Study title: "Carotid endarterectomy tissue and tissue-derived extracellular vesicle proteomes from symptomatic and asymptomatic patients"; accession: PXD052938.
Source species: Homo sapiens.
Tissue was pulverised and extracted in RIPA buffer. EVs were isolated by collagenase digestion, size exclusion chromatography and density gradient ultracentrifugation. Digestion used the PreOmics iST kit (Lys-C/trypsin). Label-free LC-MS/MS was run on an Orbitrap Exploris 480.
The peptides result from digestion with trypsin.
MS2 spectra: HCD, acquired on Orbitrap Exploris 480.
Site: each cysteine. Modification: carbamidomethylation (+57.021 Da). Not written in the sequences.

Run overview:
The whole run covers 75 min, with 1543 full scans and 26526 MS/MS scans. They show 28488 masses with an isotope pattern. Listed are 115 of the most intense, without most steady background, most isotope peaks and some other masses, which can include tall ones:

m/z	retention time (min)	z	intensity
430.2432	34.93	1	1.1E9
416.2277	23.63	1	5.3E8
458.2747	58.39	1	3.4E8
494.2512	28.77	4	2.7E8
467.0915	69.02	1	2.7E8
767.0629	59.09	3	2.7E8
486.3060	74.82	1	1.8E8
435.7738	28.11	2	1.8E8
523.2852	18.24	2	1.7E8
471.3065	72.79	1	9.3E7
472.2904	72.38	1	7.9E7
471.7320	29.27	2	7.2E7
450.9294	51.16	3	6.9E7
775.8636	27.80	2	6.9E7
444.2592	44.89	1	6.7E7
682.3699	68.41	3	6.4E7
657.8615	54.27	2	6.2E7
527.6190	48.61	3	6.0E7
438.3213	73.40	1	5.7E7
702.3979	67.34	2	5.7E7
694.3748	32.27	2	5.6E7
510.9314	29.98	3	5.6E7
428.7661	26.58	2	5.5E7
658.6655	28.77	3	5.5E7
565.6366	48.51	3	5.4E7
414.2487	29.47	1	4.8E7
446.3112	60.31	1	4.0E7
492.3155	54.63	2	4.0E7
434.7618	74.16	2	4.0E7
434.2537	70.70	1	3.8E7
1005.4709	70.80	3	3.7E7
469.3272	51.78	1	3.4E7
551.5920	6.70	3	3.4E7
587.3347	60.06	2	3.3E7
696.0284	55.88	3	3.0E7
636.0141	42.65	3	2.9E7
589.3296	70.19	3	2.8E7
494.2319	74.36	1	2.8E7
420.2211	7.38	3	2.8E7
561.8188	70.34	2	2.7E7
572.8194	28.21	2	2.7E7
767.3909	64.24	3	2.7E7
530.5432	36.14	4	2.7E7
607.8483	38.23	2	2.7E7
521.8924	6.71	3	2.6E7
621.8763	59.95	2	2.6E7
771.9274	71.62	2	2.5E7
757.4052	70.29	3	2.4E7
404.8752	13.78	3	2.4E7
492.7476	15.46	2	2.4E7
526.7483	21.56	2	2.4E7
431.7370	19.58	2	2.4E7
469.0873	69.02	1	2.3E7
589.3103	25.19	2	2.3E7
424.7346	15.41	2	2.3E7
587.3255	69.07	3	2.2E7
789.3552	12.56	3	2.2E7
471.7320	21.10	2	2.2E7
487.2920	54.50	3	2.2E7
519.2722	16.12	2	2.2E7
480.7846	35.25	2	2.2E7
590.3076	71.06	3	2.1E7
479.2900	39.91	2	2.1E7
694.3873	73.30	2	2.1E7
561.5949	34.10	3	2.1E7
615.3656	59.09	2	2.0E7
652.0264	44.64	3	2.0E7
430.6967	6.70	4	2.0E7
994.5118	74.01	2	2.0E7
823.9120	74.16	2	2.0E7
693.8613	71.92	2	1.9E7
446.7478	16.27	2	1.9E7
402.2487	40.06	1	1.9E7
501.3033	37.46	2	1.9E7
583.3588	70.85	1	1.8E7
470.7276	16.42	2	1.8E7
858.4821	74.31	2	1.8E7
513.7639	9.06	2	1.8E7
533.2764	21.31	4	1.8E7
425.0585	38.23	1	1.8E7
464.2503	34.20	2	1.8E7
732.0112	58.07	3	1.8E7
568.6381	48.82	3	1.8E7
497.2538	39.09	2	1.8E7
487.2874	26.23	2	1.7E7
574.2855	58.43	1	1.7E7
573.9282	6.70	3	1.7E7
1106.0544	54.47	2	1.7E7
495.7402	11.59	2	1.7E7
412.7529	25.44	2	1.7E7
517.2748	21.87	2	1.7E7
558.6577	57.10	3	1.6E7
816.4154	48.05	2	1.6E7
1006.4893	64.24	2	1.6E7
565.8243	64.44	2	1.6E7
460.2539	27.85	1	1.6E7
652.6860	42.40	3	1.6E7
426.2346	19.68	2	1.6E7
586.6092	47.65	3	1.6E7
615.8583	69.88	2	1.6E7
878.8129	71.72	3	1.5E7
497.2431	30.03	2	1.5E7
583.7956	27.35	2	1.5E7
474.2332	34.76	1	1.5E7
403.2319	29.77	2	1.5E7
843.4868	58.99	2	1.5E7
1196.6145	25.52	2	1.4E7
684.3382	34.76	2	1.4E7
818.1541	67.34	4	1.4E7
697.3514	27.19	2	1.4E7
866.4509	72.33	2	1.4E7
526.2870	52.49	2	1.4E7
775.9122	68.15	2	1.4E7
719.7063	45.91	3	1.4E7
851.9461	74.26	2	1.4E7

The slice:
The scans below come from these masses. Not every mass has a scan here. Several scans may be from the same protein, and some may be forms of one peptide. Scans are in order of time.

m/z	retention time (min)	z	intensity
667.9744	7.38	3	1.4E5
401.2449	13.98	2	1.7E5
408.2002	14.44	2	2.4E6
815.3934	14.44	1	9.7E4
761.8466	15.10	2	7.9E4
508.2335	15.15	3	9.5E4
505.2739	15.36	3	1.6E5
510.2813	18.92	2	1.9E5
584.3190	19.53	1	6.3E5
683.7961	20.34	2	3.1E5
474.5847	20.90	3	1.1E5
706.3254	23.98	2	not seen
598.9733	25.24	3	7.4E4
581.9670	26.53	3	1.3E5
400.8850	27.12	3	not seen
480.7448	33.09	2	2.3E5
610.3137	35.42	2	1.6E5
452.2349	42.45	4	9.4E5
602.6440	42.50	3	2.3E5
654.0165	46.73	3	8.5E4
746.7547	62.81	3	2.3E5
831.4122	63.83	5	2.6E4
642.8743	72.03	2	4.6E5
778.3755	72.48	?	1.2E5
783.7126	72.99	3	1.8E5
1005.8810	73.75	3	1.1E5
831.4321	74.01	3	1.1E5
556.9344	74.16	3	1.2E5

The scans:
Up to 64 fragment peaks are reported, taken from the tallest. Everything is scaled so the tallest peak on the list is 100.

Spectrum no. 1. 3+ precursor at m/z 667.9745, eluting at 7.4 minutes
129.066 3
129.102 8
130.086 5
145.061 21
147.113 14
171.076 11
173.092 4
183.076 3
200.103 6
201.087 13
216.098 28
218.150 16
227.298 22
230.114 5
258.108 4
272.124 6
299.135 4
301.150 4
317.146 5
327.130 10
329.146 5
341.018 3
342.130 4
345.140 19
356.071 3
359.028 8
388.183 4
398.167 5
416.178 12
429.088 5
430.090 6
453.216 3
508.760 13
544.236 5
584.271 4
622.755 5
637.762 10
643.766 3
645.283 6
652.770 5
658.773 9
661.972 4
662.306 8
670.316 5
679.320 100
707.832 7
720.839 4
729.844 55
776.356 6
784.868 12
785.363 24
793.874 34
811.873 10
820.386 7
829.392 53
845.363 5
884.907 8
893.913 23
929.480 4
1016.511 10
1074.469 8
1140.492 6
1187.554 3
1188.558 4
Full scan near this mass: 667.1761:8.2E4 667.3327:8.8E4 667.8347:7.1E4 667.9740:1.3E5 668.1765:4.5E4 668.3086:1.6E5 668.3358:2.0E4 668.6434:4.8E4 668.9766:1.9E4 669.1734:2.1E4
Fragment ions:
  147.113 y1 +K
  218.150 y2 +A
  929.480 y9
  1016.511 y10 +S
  508.760 y10++
  679.320 y13++ +PED
  729.844 y14++ +T
  793.874 y15++ +Q
  829.392 y16++ +A
  893.913 y17++ +E
  145.061 b2 +SG
  216.098 b3 +A
  345.140 b4 +E
  416.178 b5 +A
  544.236 b6 +Q
  645.283 b7 +T
  129.102 y1-H2O
  130.086 y1-NH3
  670.316 y13-H2O++
  720.839 y14-H2O++
  784.868 y15-H2O++
  785.363 y15-NH3++
  820.386 y16-H2O++
  884.907 y17-H2O++
  327.130 b4-H2O
  398.167 b5-H2O
  317.146 a4
  388.183 a5
  661.972 precursor-H2O+++
  662.306 precursor-NH3+++
  129.066 GA internal
  173.092 AE-CO internal
  183.076 AE-H2O internal
  200.103 AQ internal
  201.087 AE internal
  230.114 QT internal
  258.108 GAE internal
  272.124 AEA internal
  299.135 SPN internal
  301.150 AQT internal
  329.146 EAQ internal
  342.130 PED internal
Candidates, best first:
- SGAEAQTPEDSPNRSGAEAK, probability 99%
From: Trans-Golgi network integral membrane protein 2 (TGOLN2, O43493)

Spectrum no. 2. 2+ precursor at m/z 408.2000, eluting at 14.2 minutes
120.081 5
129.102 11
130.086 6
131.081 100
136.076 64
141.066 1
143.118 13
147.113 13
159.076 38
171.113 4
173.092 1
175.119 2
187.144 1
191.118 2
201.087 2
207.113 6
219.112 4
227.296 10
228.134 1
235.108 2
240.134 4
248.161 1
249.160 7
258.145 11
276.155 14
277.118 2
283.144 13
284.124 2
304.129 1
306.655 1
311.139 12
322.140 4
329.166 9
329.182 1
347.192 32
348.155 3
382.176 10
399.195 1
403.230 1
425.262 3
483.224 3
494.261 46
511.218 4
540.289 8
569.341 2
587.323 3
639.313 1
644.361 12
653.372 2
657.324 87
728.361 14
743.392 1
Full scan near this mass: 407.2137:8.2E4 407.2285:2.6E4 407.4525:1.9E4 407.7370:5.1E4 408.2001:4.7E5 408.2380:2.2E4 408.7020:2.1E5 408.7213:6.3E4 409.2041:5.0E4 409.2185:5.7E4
Fragment ions:
  147.113 y1 +K
  276.155 y2 +E
  347.192 y3 +A
  494.261 y4 +F
  657.324 y5 +Y
  329.166 y5++
  728.361 y6 +A
  159.076 b2 +SA
  322.140 b3 +Y
  129.102 y1-H2O
  130.086 y1-NH3
  258.145 y2-H2O
  329.182 y3-H2O
  639.313 y5-H2O
  141.066 b2-H2O
  304.129 b3-H2O
  131.081 a2
  399.195 precursor-H2O++
  173.092 AE-CO internal
  191.118 FA-CO internal
  201.087 AE internal
  207.113 AY-CO internal
  219.112 FA internal
  235.108 AY internal
  283.144 YF-CO internal
  311.139 YF internal
  348.155 FAE internal
  382.176 AYF internal
  511.218 YFAE internal
  120.081 imm F
  136.076 imm Y
Candidates, best first:
- SAYFAEK, probability 99%
From: Annexin A4 (ANXA4, P09525)

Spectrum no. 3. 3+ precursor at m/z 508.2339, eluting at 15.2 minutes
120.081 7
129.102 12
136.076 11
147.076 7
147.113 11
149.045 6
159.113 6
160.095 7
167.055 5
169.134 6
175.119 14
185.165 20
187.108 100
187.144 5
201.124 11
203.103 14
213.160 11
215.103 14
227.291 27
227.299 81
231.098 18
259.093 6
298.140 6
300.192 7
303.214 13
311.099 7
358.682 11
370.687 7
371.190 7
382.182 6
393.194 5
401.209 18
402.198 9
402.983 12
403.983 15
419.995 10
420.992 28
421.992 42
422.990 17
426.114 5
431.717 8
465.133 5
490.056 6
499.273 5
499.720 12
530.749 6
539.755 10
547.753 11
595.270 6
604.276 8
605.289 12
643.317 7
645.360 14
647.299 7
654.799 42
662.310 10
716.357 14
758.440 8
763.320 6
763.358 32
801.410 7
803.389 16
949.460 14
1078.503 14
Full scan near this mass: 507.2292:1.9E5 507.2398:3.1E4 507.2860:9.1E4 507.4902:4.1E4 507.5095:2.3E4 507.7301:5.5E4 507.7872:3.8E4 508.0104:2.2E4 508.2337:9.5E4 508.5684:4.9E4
Fragment ions:
  175.119 y1 +R
  303.214 y2 +K
  662.310 y5 +EDD
  763.358 y6 +T
  382.182 y6++
  431.717 y7++ +V
  949.460 y8 +S
  1078.503 y9 +E
  539.755 y9++
  604.276 y10++ +E
  654.799 y11++ +T
  215.103 b2 +DV
  530.749 y9-H2O++
  595.270 y10-H2O++
  298.140 b3-H2O
  187.108 a2
Candidates, best first:
- DVTEESVTEDDKR, probability 99%
From: Overexpressed in colon carcinoma 1 protein (OCC1, Q8TAD7)

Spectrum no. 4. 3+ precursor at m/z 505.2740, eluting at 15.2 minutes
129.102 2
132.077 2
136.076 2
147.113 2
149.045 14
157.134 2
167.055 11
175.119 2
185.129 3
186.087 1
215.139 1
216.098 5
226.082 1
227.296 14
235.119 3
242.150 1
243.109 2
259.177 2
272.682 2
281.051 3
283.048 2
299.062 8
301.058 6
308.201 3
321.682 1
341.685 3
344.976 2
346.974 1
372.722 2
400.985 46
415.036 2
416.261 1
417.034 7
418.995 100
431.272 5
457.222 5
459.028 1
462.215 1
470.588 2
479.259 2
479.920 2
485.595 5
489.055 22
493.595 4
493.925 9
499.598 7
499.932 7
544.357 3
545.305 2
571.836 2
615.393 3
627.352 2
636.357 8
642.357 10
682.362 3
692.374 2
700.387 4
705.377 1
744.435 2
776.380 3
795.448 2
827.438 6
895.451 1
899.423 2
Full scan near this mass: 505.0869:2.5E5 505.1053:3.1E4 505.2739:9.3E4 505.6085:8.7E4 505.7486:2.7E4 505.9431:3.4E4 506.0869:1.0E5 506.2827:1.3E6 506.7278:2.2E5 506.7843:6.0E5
Fragment ions:
  147.113 y1 +K
  431.272 y3 +QR
  544.357 y4 +L
  272.682 y4++
  615.393 y5 +A
  308.201 y5++
  744.435 y6 +E
  372.722 y6++
  571.836 y9++ +RLE
  636.357 y10++ +E
  700.387 y11++ +Q
  243.109 b2 +NQ
  899.423 b7
  129.102 y1-H2O
  627.352 y10-H2O++
  226.082 b2-NH3
  499.598 precursor-NH3+++
  499.932 precursor-NH3+++ isotope
Candidates, best first:
- NQERLEEALQRK, probability 90%
From: Laminin subunit alpha-5 (LAMA5, O15230)

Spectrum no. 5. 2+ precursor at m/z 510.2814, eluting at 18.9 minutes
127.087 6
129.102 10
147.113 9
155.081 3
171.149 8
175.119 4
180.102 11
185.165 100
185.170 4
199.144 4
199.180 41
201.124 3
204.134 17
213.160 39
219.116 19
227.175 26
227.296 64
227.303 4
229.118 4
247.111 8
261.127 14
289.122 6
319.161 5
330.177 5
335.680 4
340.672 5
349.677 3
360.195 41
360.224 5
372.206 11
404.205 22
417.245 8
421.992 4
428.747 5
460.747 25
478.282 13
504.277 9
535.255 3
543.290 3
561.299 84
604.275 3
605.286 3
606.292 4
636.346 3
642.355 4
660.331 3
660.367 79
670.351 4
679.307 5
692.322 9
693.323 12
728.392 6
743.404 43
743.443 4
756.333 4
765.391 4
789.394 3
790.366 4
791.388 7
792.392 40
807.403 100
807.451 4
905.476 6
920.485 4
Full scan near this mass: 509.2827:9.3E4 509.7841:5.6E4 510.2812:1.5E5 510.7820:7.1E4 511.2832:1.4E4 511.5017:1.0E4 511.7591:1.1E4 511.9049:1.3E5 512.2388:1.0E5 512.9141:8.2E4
Fragment ions:
  147.113 y1 +K
  204.134 y2 +G
  360.224 y4 +GV
  417.245 y5 +G
  504.277 y6 +S
  561.299 y7 +G
  660.367 y8 +V
  807.403 y9 +M[Oxidation]
  404.205 y9++
  920.485 y10 +I
  460.747 y10++
  213.160 b2 +VI
  360.195 b3 +M[Oxidation]
  129.102 y1-H2O
  543.290 y7-H2O
  642.355 y8-H2O
  743.404 y9-CH4SO
  789.394 y9-H2O
  372.206 y9-CH4SO++
  428.747 y10-CH4SO++
  185.165 a2
  478.282 precursor-CH4SO++
  219.116 M[Oxidation]V-CO internal
  247.111 M[Oxidation]V internal
  261.127 IM[Oxidation] internal
Candidates, best first:
- VIM[Oxidation]VGSGGVGK, probability 99%
From: Ras-related protein Ral-B (RALB, P11234) (or a close relative)

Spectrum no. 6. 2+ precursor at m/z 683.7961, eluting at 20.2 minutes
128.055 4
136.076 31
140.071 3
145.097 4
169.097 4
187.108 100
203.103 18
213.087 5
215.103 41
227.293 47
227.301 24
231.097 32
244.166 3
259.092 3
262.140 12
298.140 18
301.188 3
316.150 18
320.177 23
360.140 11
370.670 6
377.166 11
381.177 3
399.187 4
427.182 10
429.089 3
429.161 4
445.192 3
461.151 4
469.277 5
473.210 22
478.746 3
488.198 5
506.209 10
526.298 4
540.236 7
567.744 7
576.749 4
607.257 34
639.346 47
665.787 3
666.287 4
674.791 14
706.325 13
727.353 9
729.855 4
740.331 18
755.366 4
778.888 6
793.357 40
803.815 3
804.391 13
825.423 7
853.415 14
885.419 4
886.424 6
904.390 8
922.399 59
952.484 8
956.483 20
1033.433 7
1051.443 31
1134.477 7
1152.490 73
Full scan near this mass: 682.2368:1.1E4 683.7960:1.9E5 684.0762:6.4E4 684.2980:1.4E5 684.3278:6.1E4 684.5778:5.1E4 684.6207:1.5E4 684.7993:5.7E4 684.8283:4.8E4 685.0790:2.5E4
Against scan 3, this peptide measures about 156.10 Da lighter. Shared peaks include scan 3's b2. Moved by the same mass, divided by the ion's charge: scan 3's y5 to 506.209 (y4 here), y6 to 607.257 (y5 here), y8 to 793.357 (y7 here), y9 to 922.399 (y8 here), y11++ to 576.749 (y10++ here).
Fragment ions:
  262.140 y2 +DK
  377.166 y3 +D
  506.209 y4 +E
  607.257 y5 +T
  706.325 y6 +V
  793.357 y7 +S
  922.399 y8 +E
  1051.443 y9 +E
  1152.490 y10 +T
  576.749 y10++
  215.103 b2 +DV
  316.150 b3 +T
  445.192 b4 +E
  360.140 y3-NH3
  488.198 y4-H2O
  904.390 y8-H2O
  1033.433 y9-H2O
  1134.477 y10-H2O
  567.744 y10-H2O++
  298.140 b3-H2O
  427.182 b4-H2O
  187.108 a2
  674.791 precursor-H2O++
  203.103 TE-CO internal
  213.087 TE-H2O internal
  231.097 TE internal
  259.092 EE internal
  461.151 TEDD internal
Candidates, best first:
- DVTEESVTEDDK, probability 99%
From: Overexpressed in colon carcinoma 1 protein (OCC1, Q8TAD7)

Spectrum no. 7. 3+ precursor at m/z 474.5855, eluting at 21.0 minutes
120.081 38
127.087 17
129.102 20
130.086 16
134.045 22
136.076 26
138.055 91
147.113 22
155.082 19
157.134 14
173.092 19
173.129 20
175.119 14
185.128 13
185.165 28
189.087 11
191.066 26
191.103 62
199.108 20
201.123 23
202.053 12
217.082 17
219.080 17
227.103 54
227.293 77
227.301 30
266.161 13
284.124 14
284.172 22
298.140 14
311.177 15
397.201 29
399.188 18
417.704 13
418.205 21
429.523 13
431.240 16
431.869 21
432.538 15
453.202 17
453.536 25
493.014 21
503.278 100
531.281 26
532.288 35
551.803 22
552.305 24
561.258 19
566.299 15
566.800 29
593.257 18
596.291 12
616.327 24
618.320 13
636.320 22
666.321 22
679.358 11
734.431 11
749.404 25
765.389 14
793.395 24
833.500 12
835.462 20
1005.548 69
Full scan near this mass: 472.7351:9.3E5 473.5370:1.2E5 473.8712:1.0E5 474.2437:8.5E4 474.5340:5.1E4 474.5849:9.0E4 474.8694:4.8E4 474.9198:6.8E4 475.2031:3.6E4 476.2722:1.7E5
Fragment ions:
  191.103 y2 +TA
  311.177 b5++
  734.431 b6 +I
  833.500 b7 +V
  1005.548 b9 +GD
  503.278 b9++
  551.803 b10++ +P
  616.327 b11++ +E
  173.092 y2-H2O
  399.188 y4-H2O
  596.291 y11-H2O++
  185.165 a2
  552.305 b10++ isotope
Candidates, best first:
- LVHRDIVGDPETA, probability 99%
From: Isoform 2C2A of Collagen alpha-2(VI) chain (COL6A2, P12110-2)

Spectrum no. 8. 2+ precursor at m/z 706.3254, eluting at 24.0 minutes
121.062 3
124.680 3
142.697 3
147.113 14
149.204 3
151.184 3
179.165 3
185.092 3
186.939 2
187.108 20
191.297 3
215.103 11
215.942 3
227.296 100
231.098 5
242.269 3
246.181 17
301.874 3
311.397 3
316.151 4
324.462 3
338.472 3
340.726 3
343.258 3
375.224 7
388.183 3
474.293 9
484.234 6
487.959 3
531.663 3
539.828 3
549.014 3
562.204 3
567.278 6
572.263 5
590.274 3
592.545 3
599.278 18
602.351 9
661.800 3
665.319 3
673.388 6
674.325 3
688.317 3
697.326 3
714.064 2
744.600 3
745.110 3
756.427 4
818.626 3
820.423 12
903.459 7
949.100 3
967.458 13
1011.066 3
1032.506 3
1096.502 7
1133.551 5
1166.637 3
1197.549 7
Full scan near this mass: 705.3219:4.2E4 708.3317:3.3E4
Fragment ions:
  147.113 y1 +K
  246.181 y2 +V
  375.224 y3 +E
  474.293 y4 +V
  602.351 y5 +Q
  673.388 y6 +A
  820.423 y7 +M[Oxidation]
  967.458 y8 +M[Oxidation]
  484.234 y8++
  1096.502 y9 +E
  1197.549 y10 +T
  599.278 y10++
  215.103 b2 +DV
  316.151 b3 +T
  756.427 y7-CH4SO
  903.459 y8-CH4SO
  1032.506 y9-CH4SO
  1133.551 y10-CH4SO
  567.278 y10-CH4SO++
  590.274 y10-H2O++
  187.108 a2
  674.325 precursor-CH4SO++
  697.326 precursor-H2O++
  231.098 TE internal
Candidates, best first:
- DVTEM[Oxidation]M[Oxidation]AQVEVK, probability 99%
From: Laminin subunit beta-1 (LAMB1, P07942)

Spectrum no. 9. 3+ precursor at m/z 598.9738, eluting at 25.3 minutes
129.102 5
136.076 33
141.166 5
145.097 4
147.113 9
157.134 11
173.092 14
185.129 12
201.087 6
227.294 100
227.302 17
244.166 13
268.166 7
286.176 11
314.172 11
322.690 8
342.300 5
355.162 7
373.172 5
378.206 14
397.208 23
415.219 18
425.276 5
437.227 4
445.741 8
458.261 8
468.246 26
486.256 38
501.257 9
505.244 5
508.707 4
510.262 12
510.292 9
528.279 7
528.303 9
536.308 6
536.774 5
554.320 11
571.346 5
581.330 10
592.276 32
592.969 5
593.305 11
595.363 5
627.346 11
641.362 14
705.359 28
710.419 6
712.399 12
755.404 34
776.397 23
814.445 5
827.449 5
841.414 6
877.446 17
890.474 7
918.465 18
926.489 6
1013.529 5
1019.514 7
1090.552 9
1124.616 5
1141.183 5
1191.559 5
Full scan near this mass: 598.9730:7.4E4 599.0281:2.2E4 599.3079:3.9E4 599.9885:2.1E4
Fragment ions:
  147.113 y1 +K
  244.166 y2 +P
  505.244 y4 +NM[Oxidation]
  592.276 y5 +S
  705.359 y6 +L
  776.397 y7 +A
  877.446 y8 +T
  841.414 y14++
  627.346 b5
  755.404 b6 +Q
  378.206 b6++
  918.465 b7 +Y
  1019.514 b8 +T
  510.262 b8++
  1090.552 b9 +A
  129.102 y1-H2O
  528.279 y5-CH4SO
  641.362 y6-CH4SO
  712.399 y7-CH4SO
  501.257 b8-H2O++
  536.774 b9-H2O++
  890.474 a7
  592.969 precursor-H2O+++
  268.166 TAL-H2O internal
  286.176 TAL internal
  136.076 imm Y
Candidates, best first:
- IIRDEQYTALSNM[Oxidation]PK, probability 99%
From: Leucyl-cystinyl aminopeptidase (LNPEP, Q9UIQ6)

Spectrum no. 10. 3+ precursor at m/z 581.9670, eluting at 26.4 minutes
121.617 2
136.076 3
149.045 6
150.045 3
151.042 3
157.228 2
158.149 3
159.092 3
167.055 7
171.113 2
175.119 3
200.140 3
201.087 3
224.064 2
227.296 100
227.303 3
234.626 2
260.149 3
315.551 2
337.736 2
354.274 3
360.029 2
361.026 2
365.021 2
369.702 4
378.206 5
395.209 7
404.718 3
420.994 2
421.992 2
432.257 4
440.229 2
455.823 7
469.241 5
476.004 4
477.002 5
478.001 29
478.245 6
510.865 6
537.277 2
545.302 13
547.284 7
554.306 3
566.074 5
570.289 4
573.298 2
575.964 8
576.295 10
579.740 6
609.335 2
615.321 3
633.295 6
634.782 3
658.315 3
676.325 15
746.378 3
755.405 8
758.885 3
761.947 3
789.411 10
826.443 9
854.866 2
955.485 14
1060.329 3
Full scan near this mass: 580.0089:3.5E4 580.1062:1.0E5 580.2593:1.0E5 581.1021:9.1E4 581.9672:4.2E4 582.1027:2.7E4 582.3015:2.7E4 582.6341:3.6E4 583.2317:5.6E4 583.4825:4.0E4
Fragment ions:
  432.257 y3 +ERK
  547.284 y4 +D
  676.325 y5 +E
  789.411 y6 +L
  395.209 y6++
  758.885 y12++
  755.405 b6
  378.206 b6++
  826.443 b7 +A
  955.485 b8 +E
  478.245 b8++
  658.315 y5-H2O
  609.335 b5-NH3
  404.718 b7-H2O++
  469.241 b8-H2O++
  200.140 a2
  575.964 precursor-H2O+++
  576.295 precursor-NH3+++
Candidates, best first:
- QVRELEAELEDERK, probability 99%
From: Myosin-10 (MYH10, P35580)

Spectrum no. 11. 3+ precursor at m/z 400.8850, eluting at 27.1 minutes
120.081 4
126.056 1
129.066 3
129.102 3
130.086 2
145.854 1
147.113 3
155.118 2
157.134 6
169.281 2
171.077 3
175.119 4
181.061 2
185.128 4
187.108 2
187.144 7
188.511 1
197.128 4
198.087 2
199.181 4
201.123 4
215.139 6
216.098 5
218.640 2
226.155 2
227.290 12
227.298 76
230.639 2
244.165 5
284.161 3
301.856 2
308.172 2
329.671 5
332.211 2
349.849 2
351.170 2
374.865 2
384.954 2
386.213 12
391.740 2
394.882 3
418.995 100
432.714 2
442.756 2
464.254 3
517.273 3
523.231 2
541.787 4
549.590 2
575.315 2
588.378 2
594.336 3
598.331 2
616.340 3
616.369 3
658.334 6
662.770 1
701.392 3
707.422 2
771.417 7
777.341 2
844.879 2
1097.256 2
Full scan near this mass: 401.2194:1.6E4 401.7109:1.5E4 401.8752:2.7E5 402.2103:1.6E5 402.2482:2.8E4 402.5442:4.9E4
Fragment ions:
  147.113 y1 +K
  351.170 y3 +M[Oxidation]G
  464.254 y4 +L
  658.334 y6 +GH
  329.671 y6++
  771.417 y7 +L
  386.213 y7++
  442.756 y8++ +L
  216.098 b2 +TN
  129.102 y1-H2O
  130.086 y1-NH3
  187.108 y2-NH3
  594.336 y6-CH4SO
  707.422 y7-CH4SO
  541.787 y10-NH3++
  198.087 b2-H2O
  394.882 precursor-H2O+++
Candidates, best first:
- TNTLLGHLM[Oxidation]GK, probability 99%
From: Laminin subunit alpha-5 (LAMA5, O15230)

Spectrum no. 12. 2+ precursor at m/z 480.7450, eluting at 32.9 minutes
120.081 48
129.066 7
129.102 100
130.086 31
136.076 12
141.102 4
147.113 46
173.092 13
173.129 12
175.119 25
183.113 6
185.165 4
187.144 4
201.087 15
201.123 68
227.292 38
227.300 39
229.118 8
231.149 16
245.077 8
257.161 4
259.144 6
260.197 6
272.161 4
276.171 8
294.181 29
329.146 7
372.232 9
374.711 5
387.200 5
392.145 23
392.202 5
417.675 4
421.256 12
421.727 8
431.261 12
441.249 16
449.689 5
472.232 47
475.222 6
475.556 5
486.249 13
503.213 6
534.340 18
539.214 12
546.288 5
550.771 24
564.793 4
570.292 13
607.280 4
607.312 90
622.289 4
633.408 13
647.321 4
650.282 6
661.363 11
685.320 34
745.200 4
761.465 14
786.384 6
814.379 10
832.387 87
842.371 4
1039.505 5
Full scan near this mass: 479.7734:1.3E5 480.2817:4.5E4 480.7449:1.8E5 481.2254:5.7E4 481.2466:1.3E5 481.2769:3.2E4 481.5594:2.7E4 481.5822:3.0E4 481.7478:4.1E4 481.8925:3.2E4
Fragment ions:
  147.113 y1 +K
  294.181 y2 +F
  441.249 y3 +F
  570.292 y4 +E
  685.320 y5 +D
  832.387 y6 +F
  276.171 b2 +KF
  814.379 b6
  129.102 y1-H2O
  130.086 y1-NH3
  259.144 b2-NH3
  503.213 b4-NH3
  650.282 b5-NH3
  786.384 a6
  472.232 precursor-NH3++
  392.145 FDE internal
  539.214 FDEF internal
  120.081 imm F
Candidates, best first:
- KFDEFFK, probability 99%
From: Glypican-4 (GPC4, O75487)

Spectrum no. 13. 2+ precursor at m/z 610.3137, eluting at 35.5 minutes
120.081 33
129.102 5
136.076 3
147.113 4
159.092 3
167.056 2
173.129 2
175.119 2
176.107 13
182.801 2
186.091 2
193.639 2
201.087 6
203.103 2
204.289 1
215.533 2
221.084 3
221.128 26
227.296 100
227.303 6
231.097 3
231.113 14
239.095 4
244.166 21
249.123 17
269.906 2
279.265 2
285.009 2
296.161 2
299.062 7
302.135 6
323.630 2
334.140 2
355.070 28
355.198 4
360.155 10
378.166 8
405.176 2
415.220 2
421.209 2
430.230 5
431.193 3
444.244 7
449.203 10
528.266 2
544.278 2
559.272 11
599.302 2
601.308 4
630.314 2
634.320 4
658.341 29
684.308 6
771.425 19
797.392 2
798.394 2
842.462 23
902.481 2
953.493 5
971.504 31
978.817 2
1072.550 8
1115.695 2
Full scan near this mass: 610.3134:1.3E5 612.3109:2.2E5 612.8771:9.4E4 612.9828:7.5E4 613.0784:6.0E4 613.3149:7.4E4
Fragment ions:
  147.113 y1 +K
  244.166 y2 +P
  444.244 y4 +AE
  559.272 y5 +D
  658.341 y6 +V
  771.425 y7 +I
  842.462 y8 +A
  971.504 y9 +E
  1072.550 y10 +T
  249.123 b2 +FT
  378.166 b3 +E
  449.203 b4 +A
  129.102 y1-H2O
  355.198 y3-H2O
  953.493 y9-H2O
  528.266 y10-NH3++
  231.113 b2-H2O
  360.155 b3-H2O
  431.193 b4-H2O
  544.278 b5-H2O
  221.128 a2
  421.209 a4
  601.308 precursor-H2O++
  201.087 EA internal
  203.103 TE-CO internal
  231.097 TE internal
  302.135 TEA internal
  415.220 TEAI internal
  120.081 imm F
Candidates, best first:
- FTEAIVDAEPK, probability 99%
From: Target of Nesh-SH3 (ABI3BP, Q7Z7G0)

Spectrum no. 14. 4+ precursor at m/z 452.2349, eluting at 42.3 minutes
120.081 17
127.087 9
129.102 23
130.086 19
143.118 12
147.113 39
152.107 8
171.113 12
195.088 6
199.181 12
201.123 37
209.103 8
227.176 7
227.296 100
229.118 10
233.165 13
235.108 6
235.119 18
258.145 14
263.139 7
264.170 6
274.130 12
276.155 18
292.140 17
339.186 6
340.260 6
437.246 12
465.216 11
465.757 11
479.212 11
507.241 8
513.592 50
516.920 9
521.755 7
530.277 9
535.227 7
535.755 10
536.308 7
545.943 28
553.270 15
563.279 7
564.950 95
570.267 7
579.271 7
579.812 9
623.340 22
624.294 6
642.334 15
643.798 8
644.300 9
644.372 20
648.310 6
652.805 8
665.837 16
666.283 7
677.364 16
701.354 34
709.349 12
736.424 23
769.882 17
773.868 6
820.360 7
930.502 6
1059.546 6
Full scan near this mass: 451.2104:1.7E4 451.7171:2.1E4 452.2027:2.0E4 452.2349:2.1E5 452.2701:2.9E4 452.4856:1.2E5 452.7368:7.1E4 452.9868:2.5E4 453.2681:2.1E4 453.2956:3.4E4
Fragment ions:
  147.113 y1 +K
  276.155 y2 +E
  536.308 y4 +FL
  623.340 y5 +S
  736.424 y6 +L
  437.246 y7++ +H
  930.502 y8 +G
  465.757 y8++
  1059.546 y9 +E
  530.277 y9++
  579.812 y10++ +V
  665.837 y12++ +GD
  701.354 y13++ +A
  769.882 y14++ +H
  513.592 y14+++
  545.943 y15+++ +P
  564.950 y16+++ +G
  171.113 b2 +LG
  648.310 b7
  535.755 b11++
  709.349 b14++ +LSF
  129.102 y1-H2O
  130.086 y1-NH3
  258.145 y2-H2O
  143.118 a2
  195.088 GH internal
  201.123 LS internal
  209.103 HA internal
  229.118 VE internal
  235.108 SF internal
  235.119 PH internal
  292.140 GPH internal
  120.081 imm F
Candidates, best first:
- LGPHAGDVEGHLSFLEK, probability 99%
From: Apolipoprotein A-IV (APOA4, P06727)

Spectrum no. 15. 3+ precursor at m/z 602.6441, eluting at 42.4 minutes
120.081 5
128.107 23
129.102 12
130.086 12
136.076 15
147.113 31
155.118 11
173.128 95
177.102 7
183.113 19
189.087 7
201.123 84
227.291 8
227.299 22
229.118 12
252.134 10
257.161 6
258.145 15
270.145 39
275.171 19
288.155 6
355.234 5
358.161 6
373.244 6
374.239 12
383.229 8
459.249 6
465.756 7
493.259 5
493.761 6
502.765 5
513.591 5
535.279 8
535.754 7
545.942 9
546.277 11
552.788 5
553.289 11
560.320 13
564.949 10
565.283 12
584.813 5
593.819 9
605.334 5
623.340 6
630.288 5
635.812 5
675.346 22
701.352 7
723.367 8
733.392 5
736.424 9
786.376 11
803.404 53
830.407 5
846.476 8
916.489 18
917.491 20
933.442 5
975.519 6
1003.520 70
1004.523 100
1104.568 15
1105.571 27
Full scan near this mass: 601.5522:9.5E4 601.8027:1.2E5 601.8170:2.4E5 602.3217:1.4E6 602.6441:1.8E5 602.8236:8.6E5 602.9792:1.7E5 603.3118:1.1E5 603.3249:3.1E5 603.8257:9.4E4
The same neutral mass as scan 14, at another charge and at about the same time. Shared peaks include that scan's y1, y5, y6, y8++, y13++, y14+++, y15+++ and y16+++.
Fragment ions:
  147.113 y1 +K
  623.340 y5
  736.424 y6 +L
  465.756 y8++ +GH
  701.352 y13++
  513.591 y14+++ +H
  545.942 y15+++ +P
  564.949 y16+++ +G
  933.442 b10
  535.754 b11++ +H
  635.812 b13++ +LS
  830.407 b16++ +FLE
  129.102 y1-H2O
  130.086 y1-NH3
  258.145 y2-H2O
  605.334 y5-H2O
  120.081 imm F
  546.277 y15+++ isotope
  565.283 y16+++ isotope
Candidates, best first:
- LGPHAGDVEGHLSFLEK, probability 90%
From: Apolipoprotein A-IV (APOA4, P06727)
Further peaks fit a co-eluting peptide: VTSIQDWVQK/2 at m/z 602.32, with b2 201.123, y2 275.171, b3 288.155, y3 374.239, y4 560.320, y5 675.346, y6 803.404, y7 916.489, y8 1003.520, y9 1104.568

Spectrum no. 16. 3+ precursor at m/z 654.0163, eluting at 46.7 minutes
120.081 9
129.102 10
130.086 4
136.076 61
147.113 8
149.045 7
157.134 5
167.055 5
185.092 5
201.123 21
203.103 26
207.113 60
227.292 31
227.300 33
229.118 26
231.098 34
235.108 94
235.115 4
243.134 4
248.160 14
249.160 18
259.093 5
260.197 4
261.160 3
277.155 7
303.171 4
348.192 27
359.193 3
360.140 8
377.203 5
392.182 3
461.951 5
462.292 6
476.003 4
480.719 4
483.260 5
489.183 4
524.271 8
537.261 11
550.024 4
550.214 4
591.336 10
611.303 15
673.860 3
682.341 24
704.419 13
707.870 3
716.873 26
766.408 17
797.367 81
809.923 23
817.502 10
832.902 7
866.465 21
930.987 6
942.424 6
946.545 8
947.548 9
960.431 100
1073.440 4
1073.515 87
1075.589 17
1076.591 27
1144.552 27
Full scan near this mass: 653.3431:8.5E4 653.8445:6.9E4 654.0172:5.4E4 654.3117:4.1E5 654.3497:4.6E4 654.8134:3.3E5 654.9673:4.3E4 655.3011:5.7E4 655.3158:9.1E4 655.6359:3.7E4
Fragment ions:
  147.113 y1 +K
  716.873 y13++
  766.408 y14++ +V
  809.923 y15++ +S
  866.465 y16++ +L
  930.987 y17++ +E
  229.118 b2 +VE
  129.102 y1-H2O
  130.086 y1-NH3
  707.870 y13-H2O++
  201.123 a2
Candidates, best first:
- VELSVSGQNLLDRDVTSK, probability 90%
From: Copine-2 (CPNE2, Q96FN4)
Further peaks fit a co-eluting peptide: YALYDASFETK/2 at m/z 654.31, with b2 235.108, y2 248.160, b3 348.192, y3 377.203, y4 524.271, y5 611.303, y6 682.341, y7 797.367, y8 960.431, y9 1073.515, y10 1144.552

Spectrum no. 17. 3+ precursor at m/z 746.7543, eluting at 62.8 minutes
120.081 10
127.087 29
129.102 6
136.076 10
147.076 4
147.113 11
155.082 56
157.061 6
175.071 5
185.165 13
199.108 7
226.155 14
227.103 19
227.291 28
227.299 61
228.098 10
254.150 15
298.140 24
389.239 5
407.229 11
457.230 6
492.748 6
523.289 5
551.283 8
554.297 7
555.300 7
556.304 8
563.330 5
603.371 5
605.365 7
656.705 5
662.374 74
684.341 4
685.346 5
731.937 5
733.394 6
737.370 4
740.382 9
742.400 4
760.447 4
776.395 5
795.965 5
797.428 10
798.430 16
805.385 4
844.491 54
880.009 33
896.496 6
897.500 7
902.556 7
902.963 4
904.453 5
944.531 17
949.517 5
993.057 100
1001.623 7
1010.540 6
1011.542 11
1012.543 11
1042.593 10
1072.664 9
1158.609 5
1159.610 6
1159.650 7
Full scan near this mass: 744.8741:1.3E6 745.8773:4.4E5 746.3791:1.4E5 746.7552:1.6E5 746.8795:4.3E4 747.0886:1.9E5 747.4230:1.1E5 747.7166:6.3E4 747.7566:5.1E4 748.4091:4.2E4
Fragment ions:
  147.113 y1 +K
  389.239 y3 +LE
  603.371 y5 +TL
  902.556 y8 +TVV
  1001.623 y9 +V
  1072.664 y10 +A
  605.365 y11++ +H
  731.937 y14++ +GPV
  760.447 y15++ +G
  795.965 y16++ +A
  844.491 y17++ +P
  880.009 y18++ +A
  944.531 y19++ +E
  993.057 y20++ +P
  662.374 y20+++
  1042.593 y21++ +V
  155.082 b2 +GP
  254.150 b3 +V
  551.283 b6 +PEA
  776.395 b9 +PAG
  129.102 y1-H2O
  127.087 a2
  226.155 a3
  523.289 a6
  199.108 PE-CO internal
  227.103 PE internal
  298.140 PEA internal
Candidates, best first:
- GPVPEAPAGGPVHAVTVVTLLEK, probability 99%
From: Caveolae-associated protein 3 (CAVIN3, Q969G5)

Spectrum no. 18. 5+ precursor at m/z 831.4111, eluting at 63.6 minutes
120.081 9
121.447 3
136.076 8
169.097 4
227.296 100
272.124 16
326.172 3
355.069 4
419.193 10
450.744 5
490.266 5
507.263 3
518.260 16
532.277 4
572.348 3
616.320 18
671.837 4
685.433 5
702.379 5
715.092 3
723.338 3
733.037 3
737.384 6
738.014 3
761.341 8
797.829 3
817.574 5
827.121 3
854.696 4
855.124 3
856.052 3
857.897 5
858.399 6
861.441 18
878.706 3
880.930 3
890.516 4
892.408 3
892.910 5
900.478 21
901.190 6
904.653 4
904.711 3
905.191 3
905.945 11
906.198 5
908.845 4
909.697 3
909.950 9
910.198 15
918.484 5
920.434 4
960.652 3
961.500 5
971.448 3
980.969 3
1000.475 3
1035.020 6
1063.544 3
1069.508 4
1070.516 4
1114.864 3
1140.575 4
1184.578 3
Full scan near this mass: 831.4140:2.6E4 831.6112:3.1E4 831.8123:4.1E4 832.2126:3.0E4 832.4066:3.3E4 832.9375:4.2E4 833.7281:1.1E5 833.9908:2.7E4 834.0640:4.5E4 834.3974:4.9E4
Fragment ions:
  702.379 y6
  900.478 y8 +PT
  450.744 y8++
  1063.544 y9 +Y
  532.277 y9++
  616.320 y11++ +PA
  737.384 y13++ +LE
  861.441 y15++ +TF
  961.500 y17++ +SI
  1035.020 y18++ +M[Oxidation]
  733.037 y19+++ +Q
  1184.578 y21++ +GN
  272.124 b3 +GDV
  419.193 b4 +F
  518.260 b5 +V
  723.338 b13++
  671.837 y12-H2O++
  490.266 a5
  120.081 imm F
  136.076 imm Y
Candidates, best first:
- GDVFVPM[Oxidation]ESRPDVVLQGNQM[Oxidation]SITFLEPAYPTPGHVHR, probability 90%
From: Laminin subunit alpha-5 (LAMA5, O15230)

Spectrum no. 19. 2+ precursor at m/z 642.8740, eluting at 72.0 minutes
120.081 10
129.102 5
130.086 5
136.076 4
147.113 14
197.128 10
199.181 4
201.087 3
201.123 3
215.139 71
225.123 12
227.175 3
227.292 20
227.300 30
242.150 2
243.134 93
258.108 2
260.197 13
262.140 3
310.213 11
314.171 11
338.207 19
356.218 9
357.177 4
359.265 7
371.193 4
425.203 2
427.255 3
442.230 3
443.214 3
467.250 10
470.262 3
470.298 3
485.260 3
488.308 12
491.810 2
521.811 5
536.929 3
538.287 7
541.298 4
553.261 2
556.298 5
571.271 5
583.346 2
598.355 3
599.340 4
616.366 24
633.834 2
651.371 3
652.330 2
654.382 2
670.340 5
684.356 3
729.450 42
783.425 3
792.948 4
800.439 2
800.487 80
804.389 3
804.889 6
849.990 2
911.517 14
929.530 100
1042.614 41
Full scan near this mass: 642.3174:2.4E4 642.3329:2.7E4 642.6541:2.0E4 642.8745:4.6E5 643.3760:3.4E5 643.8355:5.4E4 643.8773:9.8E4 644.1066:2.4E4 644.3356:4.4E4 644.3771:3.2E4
Fragment ions:
  147.113 y1 +K
  260.197 y2 +L
  359.265 y3 +V
  488.308 y4 +E
  616.366 y5 +Q
  729.450 y6 +L
  800.487 y7 +A
  929.530 y8 +E
  1042.614 y9 +I
  521.811 y9++
  243.134 b2 +EL
  356.218 b3 +I
  485.260 b4 +E
  556.298 b5 +A
  129.102 y1-H2O
  130.086 y1-NH3
  470.298 y4-H2O
  598.355 y5-H2O
  599.340 y5-NH3
  911.517 y8-H2O
  225.123 b2-H2O
  338.207 b3-H2O
  467.250 b4-H2O
  538.287 b5-H2O
  651.371 b6-H2O
  215.139 a2
  199.181 LI-CO internal
  201.087 EA internal
  227.175 LI internal
  242.150 LQ internal
  258.108 QE internal
  314.171 IEA internal
  357.177 QEV internal
  371.193 LQE internal
  427.255 LIEA internal
  442.230 EALQ internal
  470.262 LQEV internal
Candidates, best first:
- ELIEALQEVLK, probability 99%
From: Cocaine- and amphetamine-regulated transcript protein (CARTPT, Q16568)

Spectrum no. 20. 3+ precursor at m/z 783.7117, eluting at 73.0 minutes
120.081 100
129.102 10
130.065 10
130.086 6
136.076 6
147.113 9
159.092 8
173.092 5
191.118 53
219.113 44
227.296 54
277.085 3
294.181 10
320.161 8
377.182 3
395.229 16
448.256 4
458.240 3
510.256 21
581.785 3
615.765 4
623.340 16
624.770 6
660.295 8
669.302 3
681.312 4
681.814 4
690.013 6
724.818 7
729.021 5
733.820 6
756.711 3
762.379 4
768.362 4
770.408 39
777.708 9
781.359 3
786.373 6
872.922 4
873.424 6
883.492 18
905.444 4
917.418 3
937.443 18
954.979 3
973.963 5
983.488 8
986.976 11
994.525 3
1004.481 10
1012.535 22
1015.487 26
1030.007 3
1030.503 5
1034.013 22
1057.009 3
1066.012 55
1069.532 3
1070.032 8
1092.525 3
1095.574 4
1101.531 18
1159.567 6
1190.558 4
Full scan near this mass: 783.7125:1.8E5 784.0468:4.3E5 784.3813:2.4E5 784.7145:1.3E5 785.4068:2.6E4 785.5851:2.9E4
Fragment ions:
  147.113 y1 +K
  294.181 y2 +F
  395.229 y3 +T
  510.256 y4 +D
  623.340 y5 +I
  770.408 y6 +F
  883.492 y7 +L
  1012.535 y8 +E
  1159.567 y9 +M[Oxidation]
  872.922 y13++
  937.443 y14++ +E
  986.976 y15++ +V
  1015.487 y16++ +G
  1066.012 y17++ +T
  1101.531 y18++ +A
  219.113 b2 +FA
  320.161 b3 +T
  377.182 b4 +G
  1004.481 b9
  1190.558 b10 +W
  669.302 b11++ +M[Oxidation]
  733.820 b12++ +E
  129.102 y1-H2O
  130.086 y1-NH3
  994.525 y8-H2O
  1095.574 y9-CH4SO
  905.444 y14-CH4SO++
  954.979 y15-CH4SO++
  983.488 y16-CH4SO++
  1034.013 y17-CH4SO++
  1057.009 y17-H2O++
  1069.532 y18-CH4SO++
  1092.525 y18-H2O++
  458.240 b5-H2O
  660.295 b11-H2O++
  724.818 b12-H2O++
  781.359 b13-H2O++
  191.118 a2
  762.379 precursor-CH4SO+++
  777.708 precursor-H2O+++
  173.092 AT internal
  277.085 M[Oxidation]E internal
  120.081 imm F
  159.092 imm W
  873.424 y13++ isotope
  1070.032 y18-CH4SO++ isotope
Candidates, best first:
- FATGVERQDWM[Oxidation]ELFIDTFK, probability 99%
From: Isoform 2C2A of Collagen alpha-2(VI) chain (COL6A2, P12110-2)

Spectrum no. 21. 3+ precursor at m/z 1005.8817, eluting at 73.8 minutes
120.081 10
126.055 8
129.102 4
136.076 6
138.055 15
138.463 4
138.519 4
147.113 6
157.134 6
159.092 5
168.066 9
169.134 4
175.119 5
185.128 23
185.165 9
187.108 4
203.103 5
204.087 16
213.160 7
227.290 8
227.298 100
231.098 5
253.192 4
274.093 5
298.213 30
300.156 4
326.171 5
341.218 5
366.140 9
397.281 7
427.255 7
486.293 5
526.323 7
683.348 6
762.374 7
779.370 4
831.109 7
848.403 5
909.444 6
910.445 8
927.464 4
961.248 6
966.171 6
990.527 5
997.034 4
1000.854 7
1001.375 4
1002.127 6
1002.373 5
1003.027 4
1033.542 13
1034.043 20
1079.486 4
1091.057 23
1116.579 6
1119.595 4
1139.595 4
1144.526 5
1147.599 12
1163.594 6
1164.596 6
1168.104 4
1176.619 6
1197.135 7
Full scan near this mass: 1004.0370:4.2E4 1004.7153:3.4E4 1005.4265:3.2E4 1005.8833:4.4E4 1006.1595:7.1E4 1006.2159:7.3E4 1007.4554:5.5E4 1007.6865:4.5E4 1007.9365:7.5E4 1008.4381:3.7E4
Fragment ions:
  147.113 y1 +K
  486.293 y4 +PEI
  1119.595 y9
  990.527 y16++
  1034.043 y17++ +S
  1091.057 y18++ +N
  1147.599 y19++ +I
  1197.135 y20++ +V
  185.128 b2 +AL
  298.213 b3 +L
  397.281 b4 +V
  526.323 b5 +E
  129.102 y1-H2O
  157.134 a2
  326.171 VEP internal
  427.255 LLAE internal
  136.076 imm Y
Candidates, best first:
- ALLVEPVINSYLLAERDLYLEN[Deamidated]PEIK, probability 65%
- ALLVEPVIN[Deamidated]SYLLAERDLYLENPEIK, probability 15%
Localization is not certain.
From: Protein-glutamine gamma-glutamyltransferase 2 (TGM2, P21980), if the peptide is right

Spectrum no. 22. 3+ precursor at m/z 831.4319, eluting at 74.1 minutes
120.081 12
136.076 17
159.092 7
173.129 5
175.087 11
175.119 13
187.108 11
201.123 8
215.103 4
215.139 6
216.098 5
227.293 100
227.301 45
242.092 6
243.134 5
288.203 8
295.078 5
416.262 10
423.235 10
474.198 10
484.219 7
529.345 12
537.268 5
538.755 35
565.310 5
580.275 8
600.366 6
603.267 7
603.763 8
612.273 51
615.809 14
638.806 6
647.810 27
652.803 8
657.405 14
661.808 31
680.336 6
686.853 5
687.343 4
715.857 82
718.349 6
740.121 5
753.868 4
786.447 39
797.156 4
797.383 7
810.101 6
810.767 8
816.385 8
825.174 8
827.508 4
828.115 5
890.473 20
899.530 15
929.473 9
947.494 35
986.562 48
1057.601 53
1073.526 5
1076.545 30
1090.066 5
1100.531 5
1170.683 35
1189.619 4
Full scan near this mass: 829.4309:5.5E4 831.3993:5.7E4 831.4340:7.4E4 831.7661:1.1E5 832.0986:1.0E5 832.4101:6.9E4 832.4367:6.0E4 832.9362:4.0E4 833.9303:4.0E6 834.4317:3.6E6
Fragment ions:
  175.119 y1 +R
  288.203 y2 +I
  416.262 y3 +Q
  529.345 y4 +L
  657.405 y5 +Q
  786.447 y6 +E
  899.530 y7 +L
  986.562 y8 +S
  1057.601 y9 +A
  1170.683 y10 +L
  1189.619 y20++
  216.098 b2 +NT
  687.343 b6
  816.385 b7 +E
  929.473 b8 +L
  538.755 b9++ +M[Oxidation]
  612.273 b10++ +M[Oxidation]
  661.808 b11++ +V
  718.349 b12++ +L
  753.868 b13++ +A
  797.383 b14++ +S
  603.267 b10-H2O++
  603.763 b10-NH3++
  652.803 b11-H2O++
  810.101 precursor-CH4SO+++
  173.129 TV-CO internal
  187.108 VS internal
  201.123 TV internal
  215.139 EL-CO internal
  243.134 EL internal
  295.078 M[Oxidation]M[Oxidation] internal
Candidates, best first:
- NTVSREELM[Oxidation]M[Oxidation]VLASLEQLQIR, probability 99%
From: Laminin subunit alpha-5 (LAMA5, O15230)

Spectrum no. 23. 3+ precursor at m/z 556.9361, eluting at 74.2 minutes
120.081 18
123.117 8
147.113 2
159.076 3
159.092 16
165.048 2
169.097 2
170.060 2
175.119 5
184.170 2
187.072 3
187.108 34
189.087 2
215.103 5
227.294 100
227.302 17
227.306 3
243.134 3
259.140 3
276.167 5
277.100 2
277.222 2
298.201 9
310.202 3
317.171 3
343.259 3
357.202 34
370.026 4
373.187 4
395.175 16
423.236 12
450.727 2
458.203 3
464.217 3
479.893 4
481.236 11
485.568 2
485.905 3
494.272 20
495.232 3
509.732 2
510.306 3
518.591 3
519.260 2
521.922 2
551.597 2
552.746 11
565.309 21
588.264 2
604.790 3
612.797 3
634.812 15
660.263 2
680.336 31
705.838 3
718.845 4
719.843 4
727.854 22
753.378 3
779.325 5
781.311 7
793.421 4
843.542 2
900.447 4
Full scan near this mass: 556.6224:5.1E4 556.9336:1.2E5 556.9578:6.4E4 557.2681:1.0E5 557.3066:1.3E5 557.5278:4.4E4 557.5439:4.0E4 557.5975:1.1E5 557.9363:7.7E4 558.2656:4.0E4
Fragment ions:
  175.119 y1 +R
  276.167 y2 +T
  423.236 y3 +F
  494.272 y4 +A
  565.309 y5 +A
  680.336 y6 +D
  793.421 y7 +I
  634.812 y12++
  727.854 y13++ +W
  215.103 b2 +DV
  458.203 b4 +WG
  259.140 y2-NH3
  718.845 y13-H2O++
  187.108 a2
  373.187 a3
  159.076 DA-CO internal
  187.072 DA internal
  120.081 imm F
  159.092 imm W
Candidates, best first:
- DVWGIEGPIDAAFTR plus a sodium ion in place of a proton (+21.982 Da), site not determined, probability 90%
From: Vitronectin (VTN, P04004)

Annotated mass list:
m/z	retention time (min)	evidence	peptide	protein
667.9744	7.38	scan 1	SGAEAQTPEDSPNRSGAEAK	TGOLN2
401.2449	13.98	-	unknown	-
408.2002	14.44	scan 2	SAYFAEK	ANXA4
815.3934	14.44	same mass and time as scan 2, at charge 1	SAYFAEK	ANXA4
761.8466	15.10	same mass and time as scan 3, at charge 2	DVTEESVTEDDKR	OCC1
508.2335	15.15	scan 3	DVTEESVTEDDKR	OCC1
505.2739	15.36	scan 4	NQERLEEALQRK	LAMA5
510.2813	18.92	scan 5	VIM[Oxidation]VGSGGVGK	RALB (or a close relative)
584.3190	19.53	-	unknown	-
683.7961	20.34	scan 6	DVTEESVTEDDK	OCC1
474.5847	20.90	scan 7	LVHRDIVGDPETA	COL6A2
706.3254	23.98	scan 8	DVTEM[Oxidation]M[Oxidation]AQVEVK	LAMB1
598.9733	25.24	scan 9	IIRDEQYTALSNM[Oxidation]PK	LNPEP
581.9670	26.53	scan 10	QVRELEAELEDERK	MYH10
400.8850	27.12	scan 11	TNTLLGHLM[Oxidation]GK	LAMA5
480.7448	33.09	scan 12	KFDEFFK	GPC4
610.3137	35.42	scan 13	FTEAIVDAEPK	ABI3BP
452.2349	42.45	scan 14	LGPHAGDVEGHLSFLEK	APOA4
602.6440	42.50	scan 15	LGPHAGDVEGHLSFLEK	APOA4
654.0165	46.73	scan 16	VELSVSGQNLLDRDVTSK	CPNE2
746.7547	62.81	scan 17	GPVPEAPAGGPVHAVTVVTLLEK	CAVIN3
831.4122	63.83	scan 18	GDVFVPM[Oxidation]ESRPDVVLQGNQM[Oxidation]SITFLEPAYPTPGHVHR	LAMA5
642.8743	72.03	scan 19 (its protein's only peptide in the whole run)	ELIEALQEVLK	CARTPT (rests on one peptide)
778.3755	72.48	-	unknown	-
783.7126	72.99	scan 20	FATGVERQDWM[Oxidation]ELFIDTFK	COL6A2
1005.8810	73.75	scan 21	ALLVEPVINSYLLAERDLYLEN[Deamidated]PEIK (uncertain)	TGM2, if the peptide is right
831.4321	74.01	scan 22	NTVSREELM[Oxidation]M[Oxidation]VLASLEQLQIR	LAMA5
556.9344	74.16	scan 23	DVWGIEGPIDAAFTR, carrying a sodium ion in place of a proton (+21.982 Da) at an undetermined site	VTN

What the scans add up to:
- Scans 3 and 6: 2 peptides of Overexpressed in colon carcinoma 1 protein (OCC1, Q8TAD7). These scans cover residues 23-35 of its 63 residues.
- Scans 4, 11, 18 and 22: 4 peptides of Laminin subunit alpha-5 (LAMA5, O15230). These scans cover residues 266-276, 1723-1759, 1776-1796 and 2405-2416 of its 3695 residues.
- Scans 7 and 20: 2 peptides of Isoform 2C2A of Collagen alpha-2(VI) chain (COL6A2, P12110-2). These scans cover residues 883-914 of its 918 residues.